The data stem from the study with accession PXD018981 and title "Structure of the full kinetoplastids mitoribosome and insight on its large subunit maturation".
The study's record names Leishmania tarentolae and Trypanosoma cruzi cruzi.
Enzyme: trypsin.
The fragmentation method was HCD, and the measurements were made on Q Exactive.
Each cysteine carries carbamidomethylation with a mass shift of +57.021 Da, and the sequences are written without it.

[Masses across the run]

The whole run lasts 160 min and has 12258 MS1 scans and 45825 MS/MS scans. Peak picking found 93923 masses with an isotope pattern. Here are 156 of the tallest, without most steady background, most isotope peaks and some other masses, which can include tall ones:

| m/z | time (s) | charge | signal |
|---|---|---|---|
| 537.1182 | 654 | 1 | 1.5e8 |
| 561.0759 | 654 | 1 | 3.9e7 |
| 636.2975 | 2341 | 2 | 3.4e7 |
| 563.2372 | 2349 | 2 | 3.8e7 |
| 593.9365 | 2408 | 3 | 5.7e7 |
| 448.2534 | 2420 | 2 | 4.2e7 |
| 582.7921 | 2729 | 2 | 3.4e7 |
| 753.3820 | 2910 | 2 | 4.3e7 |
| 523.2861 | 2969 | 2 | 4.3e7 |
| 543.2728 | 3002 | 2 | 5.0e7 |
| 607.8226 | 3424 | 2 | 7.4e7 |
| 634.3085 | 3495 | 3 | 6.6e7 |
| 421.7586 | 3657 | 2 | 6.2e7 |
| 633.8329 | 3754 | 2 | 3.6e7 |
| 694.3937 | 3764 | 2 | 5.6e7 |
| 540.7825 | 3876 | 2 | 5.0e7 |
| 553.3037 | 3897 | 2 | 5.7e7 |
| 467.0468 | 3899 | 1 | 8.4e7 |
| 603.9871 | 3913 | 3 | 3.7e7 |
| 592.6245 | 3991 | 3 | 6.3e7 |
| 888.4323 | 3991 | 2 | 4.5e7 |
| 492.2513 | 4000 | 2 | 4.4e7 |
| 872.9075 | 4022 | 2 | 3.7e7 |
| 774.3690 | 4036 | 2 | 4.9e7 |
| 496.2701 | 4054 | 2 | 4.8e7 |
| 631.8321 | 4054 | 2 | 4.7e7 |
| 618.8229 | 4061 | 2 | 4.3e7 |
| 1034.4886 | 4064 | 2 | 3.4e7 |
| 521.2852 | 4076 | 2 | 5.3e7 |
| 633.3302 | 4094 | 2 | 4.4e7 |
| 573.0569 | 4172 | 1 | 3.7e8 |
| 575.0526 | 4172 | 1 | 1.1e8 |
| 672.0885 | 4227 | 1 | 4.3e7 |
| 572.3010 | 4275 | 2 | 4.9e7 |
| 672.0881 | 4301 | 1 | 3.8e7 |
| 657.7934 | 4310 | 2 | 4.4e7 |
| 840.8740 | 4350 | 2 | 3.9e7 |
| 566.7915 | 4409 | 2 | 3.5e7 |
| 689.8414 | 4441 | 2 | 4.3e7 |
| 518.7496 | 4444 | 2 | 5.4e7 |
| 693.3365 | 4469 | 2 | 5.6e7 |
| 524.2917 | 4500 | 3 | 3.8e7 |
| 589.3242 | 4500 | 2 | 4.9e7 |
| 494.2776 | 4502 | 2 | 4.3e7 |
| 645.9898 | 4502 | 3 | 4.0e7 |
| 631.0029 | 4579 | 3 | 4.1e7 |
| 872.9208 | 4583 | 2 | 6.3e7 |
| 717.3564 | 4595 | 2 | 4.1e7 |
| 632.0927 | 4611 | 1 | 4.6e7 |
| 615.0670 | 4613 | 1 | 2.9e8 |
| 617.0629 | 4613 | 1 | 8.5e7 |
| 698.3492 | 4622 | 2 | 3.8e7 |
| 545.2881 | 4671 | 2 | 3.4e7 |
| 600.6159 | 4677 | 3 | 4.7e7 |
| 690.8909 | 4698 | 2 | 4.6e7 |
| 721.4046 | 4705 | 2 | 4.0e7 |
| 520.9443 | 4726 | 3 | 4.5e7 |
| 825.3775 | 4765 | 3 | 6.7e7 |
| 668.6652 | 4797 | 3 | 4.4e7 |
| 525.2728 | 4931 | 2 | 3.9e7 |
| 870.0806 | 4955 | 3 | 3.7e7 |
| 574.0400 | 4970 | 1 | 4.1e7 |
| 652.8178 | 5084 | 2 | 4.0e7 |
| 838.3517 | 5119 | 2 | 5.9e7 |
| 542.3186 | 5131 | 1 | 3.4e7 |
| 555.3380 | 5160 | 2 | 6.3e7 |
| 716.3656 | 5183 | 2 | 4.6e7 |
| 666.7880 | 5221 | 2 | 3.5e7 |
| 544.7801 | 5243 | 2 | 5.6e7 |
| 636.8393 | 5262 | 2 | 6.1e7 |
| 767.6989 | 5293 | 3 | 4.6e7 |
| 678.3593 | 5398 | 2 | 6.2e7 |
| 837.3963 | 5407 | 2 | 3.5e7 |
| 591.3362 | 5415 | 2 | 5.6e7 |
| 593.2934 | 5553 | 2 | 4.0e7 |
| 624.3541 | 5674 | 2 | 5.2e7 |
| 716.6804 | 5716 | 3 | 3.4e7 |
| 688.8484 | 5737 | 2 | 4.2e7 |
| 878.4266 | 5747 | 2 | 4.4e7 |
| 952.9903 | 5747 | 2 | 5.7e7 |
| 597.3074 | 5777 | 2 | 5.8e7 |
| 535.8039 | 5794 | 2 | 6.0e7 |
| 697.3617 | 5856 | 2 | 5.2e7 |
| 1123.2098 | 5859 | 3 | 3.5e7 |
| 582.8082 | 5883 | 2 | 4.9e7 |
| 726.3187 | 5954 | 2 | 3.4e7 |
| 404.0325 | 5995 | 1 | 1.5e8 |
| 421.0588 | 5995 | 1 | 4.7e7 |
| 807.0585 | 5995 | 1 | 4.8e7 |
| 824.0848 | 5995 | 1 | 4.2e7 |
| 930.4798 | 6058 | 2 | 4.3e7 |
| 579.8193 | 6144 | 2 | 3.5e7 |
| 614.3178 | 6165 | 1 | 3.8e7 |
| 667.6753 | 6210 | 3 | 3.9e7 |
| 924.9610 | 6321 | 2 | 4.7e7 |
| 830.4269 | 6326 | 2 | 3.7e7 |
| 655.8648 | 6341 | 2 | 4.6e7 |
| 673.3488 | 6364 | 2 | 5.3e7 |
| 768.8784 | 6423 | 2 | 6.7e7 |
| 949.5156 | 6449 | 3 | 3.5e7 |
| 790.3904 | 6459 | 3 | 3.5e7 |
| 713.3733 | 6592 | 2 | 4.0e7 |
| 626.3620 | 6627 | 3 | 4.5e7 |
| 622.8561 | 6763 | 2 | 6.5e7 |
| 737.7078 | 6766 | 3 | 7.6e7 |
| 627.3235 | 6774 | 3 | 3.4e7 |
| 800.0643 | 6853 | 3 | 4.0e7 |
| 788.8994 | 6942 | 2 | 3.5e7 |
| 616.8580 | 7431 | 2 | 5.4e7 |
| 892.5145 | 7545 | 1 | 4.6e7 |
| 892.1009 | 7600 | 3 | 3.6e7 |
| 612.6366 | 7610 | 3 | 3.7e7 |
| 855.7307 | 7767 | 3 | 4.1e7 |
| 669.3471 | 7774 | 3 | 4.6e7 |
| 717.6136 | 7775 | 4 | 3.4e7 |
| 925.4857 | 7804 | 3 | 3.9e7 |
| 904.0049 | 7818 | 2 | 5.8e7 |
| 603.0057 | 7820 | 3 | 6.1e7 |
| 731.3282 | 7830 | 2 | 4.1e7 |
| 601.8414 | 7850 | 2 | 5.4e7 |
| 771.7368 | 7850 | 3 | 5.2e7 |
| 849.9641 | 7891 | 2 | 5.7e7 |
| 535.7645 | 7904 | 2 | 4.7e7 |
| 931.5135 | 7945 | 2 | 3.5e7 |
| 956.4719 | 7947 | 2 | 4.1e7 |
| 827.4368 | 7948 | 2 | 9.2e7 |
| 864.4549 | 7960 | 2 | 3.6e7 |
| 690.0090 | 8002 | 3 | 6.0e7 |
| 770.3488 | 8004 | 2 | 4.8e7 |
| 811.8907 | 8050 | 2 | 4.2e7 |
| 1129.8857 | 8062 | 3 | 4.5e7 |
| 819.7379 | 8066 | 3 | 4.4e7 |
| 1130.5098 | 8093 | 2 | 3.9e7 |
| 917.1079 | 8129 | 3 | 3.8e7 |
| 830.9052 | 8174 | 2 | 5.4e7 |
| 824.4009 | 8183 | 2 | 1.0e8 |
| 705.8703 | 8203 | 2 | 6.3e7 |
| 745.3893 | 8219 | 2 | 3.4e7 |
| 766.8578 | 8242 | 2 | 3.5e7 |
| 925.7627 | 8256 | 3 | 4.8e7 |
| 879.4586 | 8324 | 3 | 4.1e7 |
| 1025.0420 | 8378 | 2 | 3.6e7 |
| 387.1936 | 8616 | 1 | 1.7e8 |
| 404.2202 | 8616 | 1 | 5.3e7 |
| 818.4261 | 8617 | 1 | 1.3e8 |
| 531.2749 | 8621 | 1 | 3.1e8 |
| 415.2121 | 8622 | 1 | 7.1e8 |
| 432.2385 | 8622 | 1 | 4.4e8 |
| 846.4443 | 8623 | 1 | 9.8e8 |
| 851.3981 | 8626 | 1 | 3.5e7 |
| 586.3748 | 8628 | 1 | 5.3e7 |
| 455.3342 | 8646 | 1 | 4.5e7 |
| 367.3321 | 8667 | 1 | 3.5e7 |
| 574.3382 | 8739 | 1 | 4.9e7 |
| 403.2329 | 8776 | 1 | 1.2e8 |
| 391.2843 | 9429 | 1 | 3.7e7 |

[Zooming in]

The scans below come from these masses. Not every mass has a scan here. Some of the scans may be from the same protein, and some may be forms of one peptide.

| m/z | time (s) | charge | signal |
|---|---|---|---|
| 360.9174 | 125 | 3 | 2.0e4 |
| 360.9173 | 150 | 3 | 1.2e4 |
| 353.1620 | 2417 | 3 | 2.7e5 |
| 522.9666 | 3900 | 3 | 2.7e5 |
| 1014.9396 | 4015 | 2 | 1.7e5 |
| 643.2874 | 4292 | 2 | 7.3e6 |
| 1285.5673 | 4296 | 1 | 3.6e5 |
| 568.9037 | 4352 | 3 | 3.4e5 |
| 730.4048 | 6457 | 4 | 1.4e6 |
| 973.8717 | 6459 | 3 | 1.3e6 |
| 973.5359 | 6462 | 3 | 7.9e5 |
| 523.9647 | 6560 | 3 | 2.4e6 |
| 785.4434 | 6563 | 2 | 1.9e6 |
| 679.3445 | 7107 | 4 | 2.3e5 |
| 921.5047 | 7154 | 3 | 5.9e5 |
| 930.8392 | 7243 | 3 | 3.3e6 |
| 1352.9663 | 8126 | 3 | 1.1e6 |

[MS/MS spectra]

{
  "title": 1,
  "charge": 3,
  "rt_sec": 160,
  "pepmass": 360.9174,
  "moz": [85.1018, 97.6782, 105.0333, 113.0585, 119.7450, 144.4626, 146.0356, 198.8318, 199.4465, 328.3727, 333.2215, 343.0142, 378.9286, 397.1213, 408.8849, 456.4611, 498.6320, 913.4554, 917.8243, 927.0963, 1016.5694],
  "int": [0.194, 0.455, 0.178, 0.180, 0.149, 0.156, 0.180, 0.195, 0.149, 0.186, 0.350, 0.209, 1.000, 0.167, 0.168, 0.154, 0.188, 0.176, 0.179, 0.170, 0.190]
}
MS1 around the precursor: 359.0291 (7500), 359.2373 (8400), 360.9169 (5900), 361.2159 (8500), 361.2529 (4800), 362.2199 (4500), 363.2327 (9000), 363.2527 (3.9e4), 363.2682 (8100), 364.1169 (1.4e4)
Peptide candidates: no reliable match

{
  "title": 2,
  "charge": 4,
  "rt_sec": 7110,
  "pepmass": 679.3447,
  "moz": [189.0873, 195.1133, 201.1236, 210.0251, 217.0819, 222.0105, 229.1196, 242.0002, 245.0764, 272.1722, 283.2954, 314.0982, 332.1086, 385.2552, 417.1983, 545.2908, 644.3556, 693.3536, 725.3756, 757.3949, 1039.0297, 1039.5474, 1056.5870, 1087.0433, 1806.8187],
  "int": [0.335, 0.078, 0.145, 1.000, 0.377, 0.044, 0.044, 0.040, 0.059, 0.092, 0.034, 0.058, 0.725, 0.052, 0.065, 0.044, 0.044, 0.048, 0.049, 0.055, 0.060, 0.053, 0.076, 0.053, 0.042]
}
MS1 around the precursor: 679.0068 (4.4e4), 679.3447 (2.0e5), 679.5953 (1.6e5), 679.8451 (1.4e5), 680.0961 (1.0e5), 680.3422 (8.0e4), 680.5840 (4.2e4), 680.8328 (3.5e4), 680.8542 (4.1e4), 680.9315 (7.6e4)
Peptide candidates: {"SEDLPPPSLNAERHDLGLEMQLPR": "90%"}
Protein: Uncharacterized protein (LtaPh_1911500, A0A640KEZ5)
Peaks accounted for:
189.0873 a2+
195.1133 int. PP
201.1236 int. SL
217.0819 b2+
229.1196 int. DL
245.0764 int. ED
272.1722 y2+
314.0982 b3-H2O+
332.1086 b3+
385.2552 y3+
644.3556 y5+
757.3949 y20+++
1056.5870 y9+

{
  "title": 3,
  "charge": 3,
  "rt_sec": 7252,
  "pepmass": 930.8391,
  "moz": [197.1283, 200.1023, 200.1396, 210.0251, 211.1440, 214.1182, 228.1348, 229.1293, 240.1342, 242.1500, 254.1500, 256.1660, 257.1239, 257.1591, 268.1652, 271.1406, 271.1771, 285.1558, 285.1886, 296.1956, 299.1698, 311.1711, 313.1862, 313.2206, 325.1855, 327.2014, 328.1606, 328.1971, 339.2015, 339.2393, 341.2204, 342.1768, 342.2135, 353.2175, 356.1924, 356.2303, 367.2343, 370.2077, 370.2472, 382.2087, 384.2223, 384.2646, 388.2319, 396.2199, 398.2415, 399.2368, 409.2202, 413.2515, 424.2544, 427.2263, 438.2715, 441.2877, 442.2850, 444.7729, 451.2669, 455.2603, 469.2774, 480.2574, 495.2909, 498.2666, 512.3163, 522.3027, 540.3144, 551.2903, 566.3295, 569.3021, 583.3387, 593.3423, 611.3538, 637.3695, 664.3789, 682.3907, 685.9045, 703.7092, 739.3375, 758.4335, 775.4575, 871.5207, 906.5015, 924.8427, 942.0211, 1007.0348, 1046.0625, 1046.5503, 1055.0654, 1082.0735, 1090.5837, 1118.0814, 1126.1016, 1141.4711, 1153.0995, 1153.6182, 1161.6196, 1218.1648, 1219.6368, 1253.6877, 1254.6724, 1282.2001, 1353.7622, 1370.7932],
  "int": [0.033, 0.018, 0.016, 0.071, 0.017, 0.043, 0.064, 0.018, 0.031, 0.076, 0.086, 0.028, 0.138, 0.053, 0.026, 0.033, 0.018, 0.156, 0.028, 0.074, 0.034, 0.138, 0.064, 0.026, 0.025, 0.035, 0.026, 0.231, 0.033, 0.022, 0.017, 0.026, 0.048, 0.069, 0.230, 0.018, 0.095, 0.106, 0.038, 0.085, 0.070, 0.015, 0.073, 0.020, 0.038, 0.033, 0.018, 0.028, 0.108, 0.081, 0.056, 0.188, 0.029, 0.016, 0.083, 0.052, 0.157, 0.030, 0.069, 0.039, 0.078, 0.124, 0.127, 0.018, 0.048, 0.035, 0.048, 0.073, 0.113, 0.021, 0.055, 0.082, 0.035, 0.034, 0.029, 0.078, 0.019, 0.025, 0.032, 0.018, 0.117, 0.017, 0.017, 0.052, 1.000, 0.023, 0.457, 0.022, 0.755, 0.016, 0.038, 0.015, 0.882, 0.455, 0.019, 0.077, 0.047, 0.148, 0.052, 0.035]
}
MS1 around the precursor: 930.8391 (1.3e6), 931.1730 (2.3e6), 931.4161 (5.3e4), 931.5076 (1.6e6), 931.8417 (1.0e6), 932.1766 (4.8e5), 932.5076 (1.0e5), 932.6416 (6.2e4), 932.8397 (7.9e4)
Peptide candidates: {"AGVGALAAAPEAGQQQPSNALLPYALRR": "90%"}
Protein: Uncharacterized protein (LtaPh_1911500, A0A640KEZ5)
Peaks accounted for:
200.1396 a3+
211.1440 int. LP
214.1182 int. GVG
228.1348 b3+
229.1293 int. QQ-CO
240.1342 int. AAP
242.1500 int. GAL
256.1660 int. ALA
257.1239 int. QQ
257.1591 a4+
285.1558 b4+
299.1698 int. NAL
311.1711 int. AAAP
313.1862 int. GALA
327.2014 int. ALAA
328.1971 a5+
341.2204 int. VGAL
356.1924 b5+
388.2319 y6++
444.7729 y7++
451.2669 b6-H2O+
469.2774 b6+
512.3163 a7+
522.3027 b7-H2O+
540.3144 b7+
593.3423 b8-H2O+
611.3538 b8+
637.3695 y11++
664.3789 b9-H2O+
682.3907 b9+
685.9045 y12++
758.4335 y6-NH3+
775.4575 y6+
871.5207 y7-NH3+
906.5015 y16++
924.8427 precursor-H2O+++
942.0211 y17++
1046.0625 y19-H2O++
1046.5503 y19-NH3++
1055.0654 y19++
1082.0735 y20-NH3++
1090.5837 y20++
1126.1016 y21++
1153.0995 y22-NH3++
1161.6196 y22++
1218.1648 y23++
1253.6877 y24++
1282.2001 y25++
1353.7622 y12-NH3+
1370.7932 y12+

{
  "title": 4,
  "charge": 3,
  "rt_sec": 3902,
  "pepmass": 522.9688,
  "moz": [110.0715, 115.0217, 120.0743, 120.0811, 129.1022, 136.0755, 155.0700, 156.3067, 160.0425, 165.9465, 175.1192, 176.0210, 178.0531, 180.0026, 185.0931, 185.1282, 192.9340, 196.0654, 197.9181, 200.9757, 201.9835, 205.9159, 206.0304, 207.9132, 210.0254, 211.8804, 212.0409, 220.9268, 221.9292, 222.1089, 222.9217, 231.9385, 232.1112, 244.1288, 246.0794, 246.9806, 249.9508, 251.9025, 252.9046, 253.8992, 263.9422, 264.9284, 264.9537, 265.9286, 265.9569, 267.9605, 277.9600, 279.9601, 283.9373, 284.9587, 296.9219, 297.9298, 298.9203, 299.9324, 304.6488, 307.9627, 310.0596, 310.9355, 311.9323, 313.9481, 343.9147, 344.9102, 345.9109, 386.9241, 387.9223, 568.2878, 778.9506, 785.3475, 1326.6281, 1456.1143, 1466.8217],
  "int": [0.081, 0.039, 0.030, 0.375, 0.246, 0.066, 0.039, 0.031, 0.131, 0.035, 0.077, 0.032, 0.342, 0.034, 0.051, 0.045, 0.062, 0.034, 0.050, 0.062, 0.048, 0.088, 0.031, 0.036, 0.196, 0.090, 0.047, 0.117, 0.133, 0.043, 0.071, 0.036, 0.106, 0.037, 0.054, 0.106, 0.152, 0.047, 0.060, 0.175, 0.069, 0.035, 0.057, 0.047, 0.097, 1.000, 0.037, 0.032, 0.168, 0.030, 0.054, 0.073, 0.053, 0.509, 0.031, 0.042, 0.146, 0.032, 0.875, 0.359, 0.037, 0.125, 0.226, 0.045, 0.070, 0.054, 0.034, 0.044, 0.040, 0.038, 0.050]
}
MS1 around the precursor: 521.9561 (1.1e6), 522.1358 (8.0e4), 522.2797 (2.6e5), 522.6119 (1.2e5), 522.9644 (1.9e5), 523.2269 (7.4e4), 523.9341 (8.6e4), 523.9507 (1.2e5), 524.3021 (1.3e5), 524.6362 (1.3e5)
Peptide candidates: no confident match

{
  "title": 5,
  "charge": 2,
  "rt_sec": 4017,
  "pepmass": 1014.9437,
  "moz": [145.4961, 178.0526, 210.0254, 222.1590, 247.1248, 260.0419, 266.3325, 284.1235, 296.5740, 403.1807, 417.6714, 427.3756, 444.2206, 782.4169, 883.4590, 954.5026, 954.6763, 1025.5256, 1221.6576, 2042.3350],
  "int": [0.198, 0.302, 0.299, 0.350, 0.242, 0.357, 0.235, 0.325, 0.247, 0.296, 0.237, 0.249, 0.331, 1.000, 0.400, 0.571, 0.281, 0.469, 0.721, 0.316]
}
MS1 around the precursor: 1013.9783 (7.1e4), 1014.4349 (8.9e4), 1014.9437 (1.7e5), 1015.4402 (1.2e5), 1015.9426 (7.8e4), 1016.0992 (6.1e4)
Peptide candidates: unidentified

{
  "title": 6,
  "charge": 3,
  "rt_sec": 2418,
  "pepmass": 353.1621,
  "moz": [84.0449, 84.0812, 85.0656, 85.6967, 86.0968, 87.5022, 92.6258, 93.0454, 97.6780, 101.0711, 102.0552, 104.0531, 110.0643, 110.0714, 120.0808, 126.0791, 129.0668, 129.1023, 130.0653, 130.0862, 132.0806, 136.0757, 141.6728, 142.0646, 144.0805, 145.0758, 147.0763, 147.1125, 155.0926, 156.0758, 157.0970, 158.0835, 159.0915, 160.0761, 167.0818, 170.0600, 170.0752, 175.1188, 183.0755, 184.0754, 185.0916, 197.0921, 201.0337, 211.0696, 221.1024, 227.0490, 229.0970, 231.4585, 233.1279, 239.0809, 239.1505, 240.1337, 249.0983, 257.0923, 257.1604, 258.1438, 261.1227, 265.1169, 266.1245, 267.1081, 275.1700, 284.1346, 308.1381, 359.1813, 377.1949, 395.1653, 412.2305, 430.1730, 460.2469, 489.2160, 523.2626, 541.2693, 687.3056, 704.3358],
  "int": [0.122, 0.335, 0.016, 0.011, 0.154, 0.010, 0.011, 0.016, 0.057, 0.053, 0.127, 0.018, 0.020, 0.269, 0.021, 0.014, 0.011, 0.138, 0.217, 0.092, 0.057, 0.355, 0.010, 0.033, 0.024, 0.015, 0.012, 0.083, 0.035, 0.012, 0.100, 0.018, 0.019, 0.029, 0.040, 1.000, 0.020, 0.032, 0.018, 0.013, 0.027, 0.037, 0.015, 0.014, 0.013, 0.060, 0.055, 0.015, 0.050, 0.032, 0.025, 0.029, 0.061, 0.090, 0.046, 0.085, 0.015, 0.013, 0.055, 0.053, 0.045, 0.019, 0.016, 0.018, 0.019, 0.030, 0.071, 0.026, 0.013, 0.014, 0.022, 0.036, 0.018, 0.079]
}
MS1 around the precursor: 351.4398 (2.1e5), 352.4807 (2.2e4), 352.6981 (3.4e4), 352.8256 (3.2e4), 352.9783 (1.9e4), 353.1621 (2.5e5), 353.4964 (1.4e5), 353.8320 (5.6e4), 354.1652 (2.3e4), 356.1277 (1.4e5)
Peptide candidates: unknown

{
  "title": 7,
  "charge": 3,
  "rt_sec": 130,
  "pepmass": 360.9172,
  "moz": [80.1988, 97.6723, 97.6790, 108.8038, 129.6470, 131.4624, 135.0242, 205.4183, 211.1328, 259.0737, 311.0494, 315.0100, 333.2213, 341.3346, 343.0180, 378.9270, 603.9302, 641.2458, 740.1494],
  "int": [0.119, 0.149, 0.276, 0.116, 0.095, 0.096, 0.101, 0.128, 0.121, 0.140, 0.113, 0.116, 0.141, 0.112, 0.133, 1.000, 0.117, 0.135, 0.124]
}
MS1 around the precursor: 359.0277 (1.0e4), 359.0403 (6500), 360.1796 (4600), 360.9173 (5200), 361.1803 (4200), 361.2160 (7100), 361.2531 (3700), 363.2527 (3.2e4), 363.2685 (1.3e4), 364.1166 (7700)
Peptide candidates: {"ALVKRPLRK": "30%"}
Protein: Uncharacterized protein (ECC02_000621, A0A7J6YJB8, Trypanosoma cruzi), if the peptide is right
Peaks accounted for:
333.2213 b6++

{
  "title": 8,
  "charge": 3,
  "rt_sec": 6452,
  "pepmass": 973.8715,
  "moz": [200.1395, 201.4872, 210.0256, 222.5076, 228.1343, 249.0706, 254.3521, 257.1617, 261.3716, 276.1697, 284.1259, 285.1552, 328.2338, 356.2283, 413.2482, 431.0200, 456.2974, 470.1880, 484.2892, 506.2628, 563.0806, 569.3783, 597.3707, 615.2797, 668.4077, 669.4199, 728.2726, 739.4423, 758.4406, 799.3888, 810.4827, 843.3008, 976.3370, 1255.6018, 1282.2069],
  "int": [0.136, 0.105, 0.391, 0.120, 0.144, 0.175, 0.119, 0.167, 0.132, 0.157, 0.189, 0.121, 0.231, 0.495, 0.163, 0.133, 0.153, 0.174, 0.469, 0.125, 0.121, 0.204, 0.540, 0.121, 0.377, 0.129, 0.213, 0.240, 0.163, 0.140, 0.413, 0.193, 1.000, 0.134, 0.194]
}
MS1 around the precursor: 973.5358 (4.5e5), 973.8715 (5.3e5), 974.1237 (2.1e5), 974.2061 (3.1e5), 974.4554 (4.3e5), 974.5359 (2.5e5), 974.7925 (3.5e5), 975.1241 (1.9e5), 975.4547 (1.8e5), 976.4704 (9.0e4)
Peptide candidates: {"KAGVGALAAAPEAGQQQPSNALLPYALRR as its M+1 isotope": "85%"}
Protein: Uncharacterized protein (LtaPh_1911500, A0A640KEZ5)
Peaks accounted for:
200.1395 b2+
228.1343 int. AGV
257.1617 b3+
285.1552 int. AGVG
328.2338 a4+
356.2283 b4+
413.2482 b5+
484.2892 b6+
569.3783 a7+
597.3707 b7+
668.4077 b8+
739.4423 b9+
758.4406 y6-NH3+
810.4827 b10+
1282.2069 y25++

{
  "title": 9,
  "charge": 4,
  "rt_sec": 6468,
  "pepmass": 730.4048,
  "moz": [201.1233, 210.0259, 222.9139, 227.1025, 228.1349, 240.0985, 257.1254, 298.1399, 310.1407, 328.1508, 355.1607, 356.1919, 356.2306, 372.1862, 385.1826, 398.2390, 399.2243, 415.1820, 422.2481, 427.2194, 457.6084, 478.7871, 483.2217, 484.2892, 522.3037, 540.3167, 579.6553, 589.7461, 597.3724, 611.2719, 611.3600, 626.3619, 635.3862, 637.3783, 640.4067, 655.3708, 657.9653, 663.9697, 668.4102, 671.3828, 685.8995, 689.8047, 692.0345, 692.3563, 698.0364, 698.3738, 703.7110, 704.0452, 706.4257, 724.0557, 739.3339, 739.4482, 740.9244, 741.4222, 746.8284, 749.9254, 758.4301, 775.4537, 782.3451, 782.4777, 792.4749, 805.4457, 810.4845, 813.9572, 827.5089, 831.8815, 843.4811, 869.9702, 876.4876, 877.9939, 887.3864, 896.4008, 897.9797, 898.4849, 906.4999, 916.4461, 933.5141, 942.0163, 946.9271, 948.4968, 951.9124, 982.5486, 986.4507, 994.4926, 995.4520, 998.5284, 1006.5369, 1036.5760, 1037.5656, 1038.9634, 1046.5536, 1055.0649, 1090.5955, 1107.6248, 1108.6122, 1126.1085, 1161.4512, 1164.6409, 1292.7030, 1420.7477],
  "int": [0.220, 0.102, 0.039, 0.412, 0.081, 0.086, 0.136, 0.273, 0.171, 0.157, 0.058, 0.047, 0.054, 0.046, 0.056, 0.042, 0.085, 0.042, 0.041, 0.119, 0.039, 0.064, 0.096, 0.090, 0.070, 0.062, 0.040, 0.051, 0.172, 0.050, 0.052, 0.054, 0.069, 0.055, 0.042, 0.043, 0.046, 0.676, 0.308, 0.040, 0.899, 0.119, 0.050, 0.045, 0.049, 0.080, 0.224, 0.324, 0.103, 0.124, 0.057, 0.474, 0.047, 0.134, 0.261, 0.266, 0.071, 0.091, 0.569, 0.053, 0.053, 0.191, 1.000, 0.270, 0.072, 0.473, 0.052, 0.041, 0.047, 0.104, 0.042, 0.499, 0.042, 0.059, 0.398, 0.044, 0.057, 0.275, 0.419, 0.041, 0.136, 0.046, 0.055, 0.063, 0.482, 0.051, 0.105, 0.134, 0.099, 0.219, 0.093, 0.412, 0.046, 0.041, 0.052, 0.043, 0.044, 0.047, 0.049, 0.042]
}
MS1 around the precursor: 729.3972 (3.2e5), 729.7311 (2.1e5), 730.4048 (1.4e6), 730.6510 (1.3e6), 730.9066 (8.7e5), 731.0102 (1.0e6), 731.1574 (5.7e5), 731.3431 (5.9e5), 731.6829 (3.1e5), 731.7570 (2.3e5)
Against scan 3, this peptide measures about 128.09 Da heavier. Recurring here: scan 3's y6+, y11++, y12++, y16++, y17++, y19++, y20++ and y21++. Moved by the same mass: that scan's b3+ to 356.2306 (b4+ here), b5+ to 484.2892 (b6+ here), b6+ to 597.3724 (b7+ here), b7+ to 668.4102 (b8+ here), b8+ to 739.4482 (b9+ here).
Peptide candidates: {"KAGVGALAAAPEAGQQQPSNALLPYALRR": "99%"}
Protein: Uncharacterized protein (LtaPh_1911500, A0A640KEZ5)
Peaks accounted for:
227.1025 int. PE
228.1349 int. AGV
257.1254 int. QQ
298.1399 int. APE
355.1607 int. PEAG
356.2306 b4+
385.1826 int. QQQ
457.6084 y12+++
483.2217 int. PEAGQ
484.2892 b6+
597.3724 b7+
637.3783 y11++
668.4102 b8+
685.8995 y12++
703.7110 y19+++
704.0452 y19+++ isotope
739.4482 b9+
740.9244 y13-H2O++
741.4222 y13-NH3++
749.9254 y13++
758.4301 y6-NH3+
775.4537 y6+
792.4749 b10-H2O+
805.4457 y14-NH3++
810.4845 b10+
813.9572 y14++
877.9939 y15++
897.9797 y16-NH3++
898.4849 y16-NH3++ isotope
906.4999 y16++
933.5141 y17-NH3++
942.0163 y17++
1006.5369 y18++
1036.5760 b12+
1046.5536 y19-NH3++
1055.0649 y19++
1090.5955 y20++
1107.6248 b13+
1126.1085 y21++
1164.6409 b14+
1292.7030 b15+
1420.7477 b16+

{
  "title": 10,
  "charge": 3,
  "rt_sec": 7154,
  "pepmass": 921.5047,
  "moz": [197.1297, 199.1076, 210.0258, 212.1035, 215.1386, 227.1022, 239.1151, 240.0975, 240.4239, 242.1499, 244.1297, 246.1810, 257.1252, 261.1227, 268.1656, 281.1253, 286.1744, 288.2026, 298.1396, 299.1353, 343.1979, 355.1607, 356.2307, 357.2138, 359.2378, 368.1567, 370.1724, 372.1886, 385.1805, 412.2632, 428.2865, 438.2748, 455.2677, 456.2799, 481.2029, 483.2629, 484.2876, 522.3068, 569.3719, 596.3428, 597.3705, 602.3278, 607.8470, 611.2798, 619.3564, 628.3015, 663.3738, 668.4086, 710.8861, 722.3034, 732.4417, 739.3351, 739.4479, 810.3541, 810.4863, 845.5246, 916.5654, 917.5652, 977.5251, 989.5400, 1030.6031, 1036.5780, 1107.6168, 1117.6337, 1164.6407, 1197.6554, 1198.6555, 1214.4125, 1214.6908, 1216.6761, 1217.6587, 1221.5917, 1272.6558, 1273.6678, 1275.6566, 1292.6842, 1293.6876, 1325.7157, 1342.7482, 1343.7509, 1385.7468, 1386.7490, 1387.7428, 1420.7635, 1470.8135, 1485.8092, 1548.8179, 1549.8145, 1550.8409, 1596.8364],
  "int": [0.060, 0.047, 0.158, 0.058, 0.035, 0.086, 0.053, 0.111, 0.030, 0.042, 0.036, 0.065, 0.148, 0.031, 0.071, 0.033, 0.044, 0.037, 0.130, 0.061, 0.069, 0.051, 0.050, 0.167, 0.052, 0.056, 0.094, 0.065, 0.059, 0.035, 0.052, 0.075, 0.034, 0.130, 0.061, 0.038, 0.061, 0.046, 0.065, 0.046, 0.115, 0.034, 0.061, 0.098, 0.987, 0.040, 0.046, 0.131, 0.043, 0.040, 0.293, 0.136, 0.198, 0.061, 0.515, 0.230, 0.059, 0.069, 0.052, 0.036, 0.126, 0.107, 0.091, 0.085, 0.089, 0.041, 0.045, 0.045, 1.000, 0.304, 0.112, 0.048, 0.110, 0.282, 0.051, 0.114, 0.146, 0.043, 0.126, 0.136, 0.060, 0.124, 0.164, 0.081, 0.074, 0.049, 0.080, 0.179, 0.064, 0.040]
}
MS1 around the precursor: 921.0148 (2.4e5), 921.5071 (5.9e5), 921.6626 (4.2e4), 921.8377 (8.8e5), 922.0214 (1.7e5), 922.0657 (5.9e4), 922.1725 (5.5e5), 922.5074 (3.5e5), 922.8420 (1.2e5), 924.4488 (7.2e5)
Compared with scan 9, the neutral mass is about 156.10 Da lighter. The peaks in common include that scan's b8+, b9+, b10+, b12+, b13+, b14+, b15+ and b16+. Moved by the same mass, divided by the ion's charge: scan 9's y6+ to 619.3564 (y5+ here), y12++ to 607.8470 (y11++ here).
Peptide candidates: {"KAGVGALAAAPEAGQQQPSNALLPYALR": "99%"}
Protein: Uncharacterized protein (LtaPh_1911500, A0A640KEZ5)
Peaks accounted for:
199.1076 int. PE-CO
227.1022 int. PE
242.1499 int. GAL
257.1252 int. QQ
261.1227 int. PY
281.1253 int. PSN-H2O
288.2026 y2+
298.1396 int. APE
299.1353 int. PSN
355.1607 int. PEAG
356.2307 b4+
359.2378 y3+
370.1724 int. PSNA
385.1805 int. QQQ
484.2876 b6+
522.3068 y4+
596.3428 int. PSNALL
597.3705 b7+
602.3278 y5-NH3+
607.8470 y11++
611.2798 int. PEAGQQ
619.3564 y5+
663.3738 y12-NH3++
668.4086 b8+
710.8861 b16++
732.4417 y6+
739.4479 b9+
810.4863 b10+
845.5246 y7+
916.5654 y8+
917.5652 y8+ isotope
1030.6031 y9+
1036.5780 b12+
1107.6168 b13+
1117.6337 y10+
1164.6407 b14+
1197.6554 y11-NH3+
1198.6555 y11-NH3+ isotope
1214.6908 y11+
1273.6678 y26-NH3++
1275.6566 b15-NH3+
1292.6842 b15+
1293.6876 b15+ isotope
1325.7157 y12-NH3+
1342.7482 y12+
1343.7509 y12+ isotope
1420.7635 b16+
1470.8135 y13+
1548.8179 b17+
Probable co-eluting peptide: LTAAVLGPELMEVRDVK (2+, m/z 921.01): b2+ 215.1386, y2+ 246.1810, b3+ 286.1744, b4+ 357.2138, b5+ 456.2799, y8+ 989.5400, y11+ 1272.6558, y12+ 1385.7468

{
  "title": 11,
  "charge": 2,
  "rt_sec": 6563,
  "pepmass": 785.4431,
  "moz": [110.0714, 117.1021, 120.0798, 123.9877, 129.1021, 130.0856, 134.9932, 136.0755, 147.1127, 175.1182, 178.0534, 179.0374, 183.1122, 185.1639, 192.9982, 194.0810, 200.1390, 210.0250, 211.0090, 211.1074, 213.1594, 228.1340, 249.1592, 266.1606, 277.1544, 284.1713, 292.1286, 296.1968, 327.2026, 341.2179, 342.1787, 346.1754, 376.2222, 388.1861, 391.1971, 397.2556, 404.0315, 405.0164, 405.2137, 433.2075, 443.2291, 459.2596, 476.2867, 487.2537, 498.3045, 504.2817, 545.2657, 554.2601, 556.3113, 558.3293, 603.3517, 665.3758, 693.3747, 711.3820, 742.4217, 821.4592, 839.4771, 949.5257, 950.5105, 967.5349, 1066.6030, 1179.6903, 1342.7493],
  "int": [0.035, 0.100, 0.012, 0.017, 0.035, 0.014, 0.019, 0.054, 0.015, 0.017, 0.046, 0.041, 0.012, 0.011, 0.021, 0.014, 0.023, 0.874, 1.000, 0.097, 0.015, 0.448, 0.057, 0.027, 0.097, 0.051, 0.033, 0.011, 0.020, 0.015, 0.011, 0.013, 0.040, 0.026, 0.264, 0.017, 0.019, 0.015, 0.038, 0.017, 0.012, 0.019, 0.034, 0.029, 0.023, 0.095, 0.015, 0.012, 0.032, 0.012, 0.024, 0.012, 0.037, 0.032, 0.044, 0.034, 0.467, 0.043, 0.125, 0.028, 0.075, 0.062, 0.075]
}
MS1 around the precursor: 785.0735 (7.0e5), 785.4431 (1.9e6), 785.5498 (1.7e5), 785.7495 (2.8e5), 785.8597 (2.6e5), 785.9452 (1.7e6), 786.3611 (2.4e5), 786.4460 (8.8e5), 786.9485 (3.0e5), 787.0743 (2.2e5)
Peptide candidates: {"VQYLVQPPFTLHK": "99%"}
Protein: Uncharacterized protein (LtaPh_1911500, A0A640KEZ5)
Peaks accounted for:
110.0714 imm. H
120.0798 imm. F
129.1021 y1-H2O+
130.0856 y1-NH3+
136.0755 imm. Y
147.1127 y1+
185.1639 int. LV-CO
200.1390 a2+
211.1074 b2-NH3+
213.1594 int. LV
228.1340 b2+
249.1592 int. YL-CO
266.1606 y2-H2O+
277.1544 int. YL
284.1713 y2+
292.1286 int. QY
341.2179 int. LVQ
342.1787 int. PPF
346.1754 int. PFT
376.2222 int. YLV
391.1971 b3+
397.2556 y3+
405.2137 int. QYL
443.2291 int. PPFT
459.2596 int. PFTL
476.2867 a4+
487.2537 b4-NH3+
498.3045 y4+
504.2817 b4+
556.3113 int. PPFTL
603.3517 b5+
693.3747 int. PPFTLH
742.4217 y6+
821.4592 y7-H2O+
839.4771 y7+
949.5257 y8-H2O+
950.5105 y8-NH3+
967.5349 y8+
1066.6030 y9+
1179.6903 y10+
1342.7493 y11+

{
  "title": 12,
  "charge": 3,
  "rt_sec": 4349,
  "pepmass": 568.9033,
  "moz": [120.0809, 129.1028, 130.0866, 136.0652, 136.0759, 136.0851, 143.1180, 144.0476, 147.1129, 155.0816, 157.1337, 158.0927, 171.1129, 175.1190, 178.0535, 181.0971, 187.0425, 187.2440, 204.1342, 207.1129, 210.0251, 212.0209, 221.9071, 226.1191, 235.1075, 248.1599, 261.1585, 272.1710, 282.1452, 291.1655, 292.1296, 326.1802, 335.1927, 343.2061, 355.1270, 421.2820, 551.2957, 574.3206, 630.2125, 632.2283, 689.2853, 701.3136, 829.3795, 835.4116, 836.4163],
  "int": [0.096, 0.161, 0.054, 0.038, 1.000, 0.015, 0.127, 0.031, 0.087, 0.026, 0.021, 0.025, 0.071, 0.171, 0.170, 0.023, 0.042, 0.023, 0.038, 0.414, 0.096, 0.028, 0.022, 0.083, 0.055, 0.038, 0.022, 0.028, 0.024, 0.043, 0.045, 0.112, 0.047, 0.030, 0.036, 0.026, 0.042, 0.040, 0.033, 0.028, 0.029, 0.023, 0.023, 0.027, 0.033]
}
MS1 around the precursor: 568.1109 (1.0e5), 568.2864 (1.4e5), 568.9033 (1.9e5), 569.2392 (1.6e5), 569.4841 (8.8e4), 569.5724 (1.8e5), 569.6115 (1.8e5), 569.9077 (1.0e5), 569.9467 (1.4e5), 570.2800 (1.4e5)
Peptide candidates: no reliable match

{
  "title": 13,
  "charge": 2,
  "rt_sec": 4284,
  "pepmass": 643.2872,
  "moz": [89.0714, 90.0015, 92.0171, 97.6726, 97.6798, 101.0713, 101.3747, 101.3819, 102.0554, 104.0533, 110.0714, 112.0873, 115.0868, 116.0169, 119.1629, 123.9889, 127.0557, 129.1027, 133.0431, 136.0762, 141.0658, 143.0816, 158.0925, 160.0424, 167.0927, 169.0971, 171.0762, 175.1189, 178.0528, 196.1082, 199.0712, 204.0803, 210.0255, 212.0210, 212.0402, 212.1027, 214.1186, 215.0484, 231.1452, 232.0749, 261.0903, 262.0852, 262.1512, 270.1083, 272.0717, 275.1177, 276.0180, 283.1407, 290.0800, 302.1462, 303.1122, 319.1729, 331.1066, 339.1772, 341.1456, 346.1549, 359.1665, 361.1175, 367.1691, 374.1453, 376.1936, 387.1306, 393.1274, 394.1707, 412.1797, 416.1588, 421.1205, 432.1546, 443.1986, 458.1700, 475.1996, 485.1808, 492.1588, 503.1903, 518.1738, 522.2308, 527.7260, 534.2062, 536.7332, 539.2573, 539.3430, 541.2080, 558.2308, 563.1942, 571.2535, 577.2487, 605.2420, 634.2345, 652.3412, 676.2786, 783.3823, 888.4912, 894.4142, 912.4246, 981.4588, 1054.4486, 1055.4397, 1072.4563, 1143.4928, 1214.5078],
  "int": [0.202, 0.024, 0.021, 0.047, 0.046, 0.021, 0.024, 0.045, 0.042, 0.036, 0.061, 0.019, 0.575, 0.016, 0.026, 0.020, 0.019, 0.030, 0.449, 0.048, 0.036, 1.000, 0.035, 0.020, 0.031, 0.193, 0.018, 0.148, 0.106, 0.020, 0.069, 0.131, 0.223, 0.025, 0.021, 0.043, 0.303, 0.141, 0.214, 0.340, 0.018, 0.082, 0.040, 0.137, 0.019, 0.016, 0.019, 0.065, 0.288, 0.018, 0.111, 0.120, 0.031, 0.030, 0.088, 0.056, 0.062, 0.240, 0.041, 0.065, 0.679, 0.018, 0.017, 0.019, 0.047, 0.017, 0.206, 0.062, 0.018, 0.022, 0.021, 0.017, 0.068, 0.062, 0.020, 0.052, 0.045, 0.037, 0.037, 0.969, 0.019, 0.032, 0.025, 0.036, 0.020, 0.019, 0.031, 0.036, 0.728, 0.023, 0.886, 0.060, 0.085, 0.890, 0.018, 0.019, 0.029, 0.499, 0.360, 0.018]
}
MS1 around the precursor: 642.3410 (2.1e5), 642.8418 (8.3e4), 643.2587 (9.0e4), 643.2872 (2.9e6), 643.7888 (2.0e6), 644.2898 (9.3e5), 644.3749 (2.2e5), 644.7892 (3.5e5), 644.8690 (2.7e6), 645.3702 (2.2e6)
Peptide candidates: {"AAACEMLYGGSR": "99%"}
Protein: Uncharacterized protein (LtaPh_1911500, A0A640KEZ5)
Peaks accounted for:
102.0554 imm. E
104.0533 imm. M
112.0873 imm. R-NH3
115.0868 a2+
133.0431 imm. C(cam)
136.0762 imm. Y
143.0816 b2+
158.0925 y1-NH3+
175.1189 y1+
196.1082 b3-H2O+
204.0803 int. AC-CO
214.1186 b3+
232.0749 int. AC
261.0903 int. EM
262.0852 int. CE-CO
262.1512 y2+
272.0717 int. CE-H2O
290.0800 int. CE
302.1462 y3-NH3+
303.1122 int. AAC
319.1729 y3+
346.1549 a4+
359.1665 y4-NH3+
361.1175 int. ACE
374.1453 b4+
376.1936 y4+
421.1205 int. CEM
432.1546 int. AACE
475.1996 a5+
485.1808 b5-H2O+
492.1588 int. ACEM
503.1903 b5+
522.2308 y5-NH3+
527.7260 y9-H2O++
534.2062 int. CEML
536.7332 y9++
539.2573 y5+
634.2345 b6+
652.3412 y6+
783.3823 y7+
894.4142 y8-H2O+
912.4246 y8+
1054.4486 y9-H2O+
1072.4563 y9+
1143.4928 y10+

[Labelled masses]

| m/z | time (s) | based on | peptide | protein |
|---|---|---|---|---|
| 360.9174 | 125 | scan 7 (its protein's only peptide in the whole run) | ALVKRPLRK (only a guess) | Uncharacterized protein (A0A7J6YJB8), if the peptide is right (rests on one peptide) |
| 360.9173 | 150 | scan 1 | not assigned | - |
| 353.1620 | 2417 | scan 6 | not assigned | - |
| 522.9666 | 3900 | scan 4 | not assigned | - |
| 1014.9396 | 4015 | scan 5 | not assigned | - |
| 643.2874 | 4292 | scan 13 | AAACEMLYGGSR | Uncharacterized protein (A0A640KEZ5) |
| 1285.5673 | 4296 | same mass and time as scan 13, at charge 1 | AAACEMLYGGSR | Uncharacterized protein (A0A640KEZ5) |
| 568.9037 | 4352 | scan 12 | not assigned | - |
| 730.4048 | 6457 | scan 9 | KAGVGALAAAPEAGQQQPSNALLPYALRR | Uncharacterized protein (A0A640KEZ5) |
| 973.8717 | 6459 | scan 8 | KAGVGALAAAPEAGQQQPSNALLPYALRR as its M+1 isotope | Uncharacterized protein (A0A640KEZ5) |
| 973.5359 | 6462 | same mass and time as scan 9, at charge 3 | KAGVGALAAAPEAGQQQPSNALLPYALRR | Uncharacterized protein (A0A640KEZ5) |
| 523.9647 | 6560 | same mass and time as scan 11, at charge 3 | VQYLVQPPFTLHK | Uncharacterized protein (A0A640KEZ5) |
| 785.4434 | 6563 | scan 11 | VQYLVQPPFTLHK | Uncharacterized protein (A0A640KEZ5) |
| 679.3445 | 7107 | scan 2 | SEDLPPPSLNAERHDLGLEMQLPR | Uncharacterized protein (A0A640KEZ5) |
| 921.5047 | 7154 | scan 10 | KAGVGALAAAPEAGQQQPSNALLPYALR | Uncharacterized protein (A0A640KEZ5) |
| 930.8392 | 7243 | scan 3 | AGVGALAAAPEAGQQQPSNALLPYALRR | Uncharacterized protein (A0A640KEZ5) |
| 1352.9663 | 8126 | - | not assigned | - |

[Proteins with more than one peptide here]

- Scans 2, 3, 8, 9, 10, 11 and 13: 6 peptides of Uncharacterized protein (LtaPh_1911500, A0A640KEZ5). These scans cover residues 11-64 and 67-90 of its 150 residues.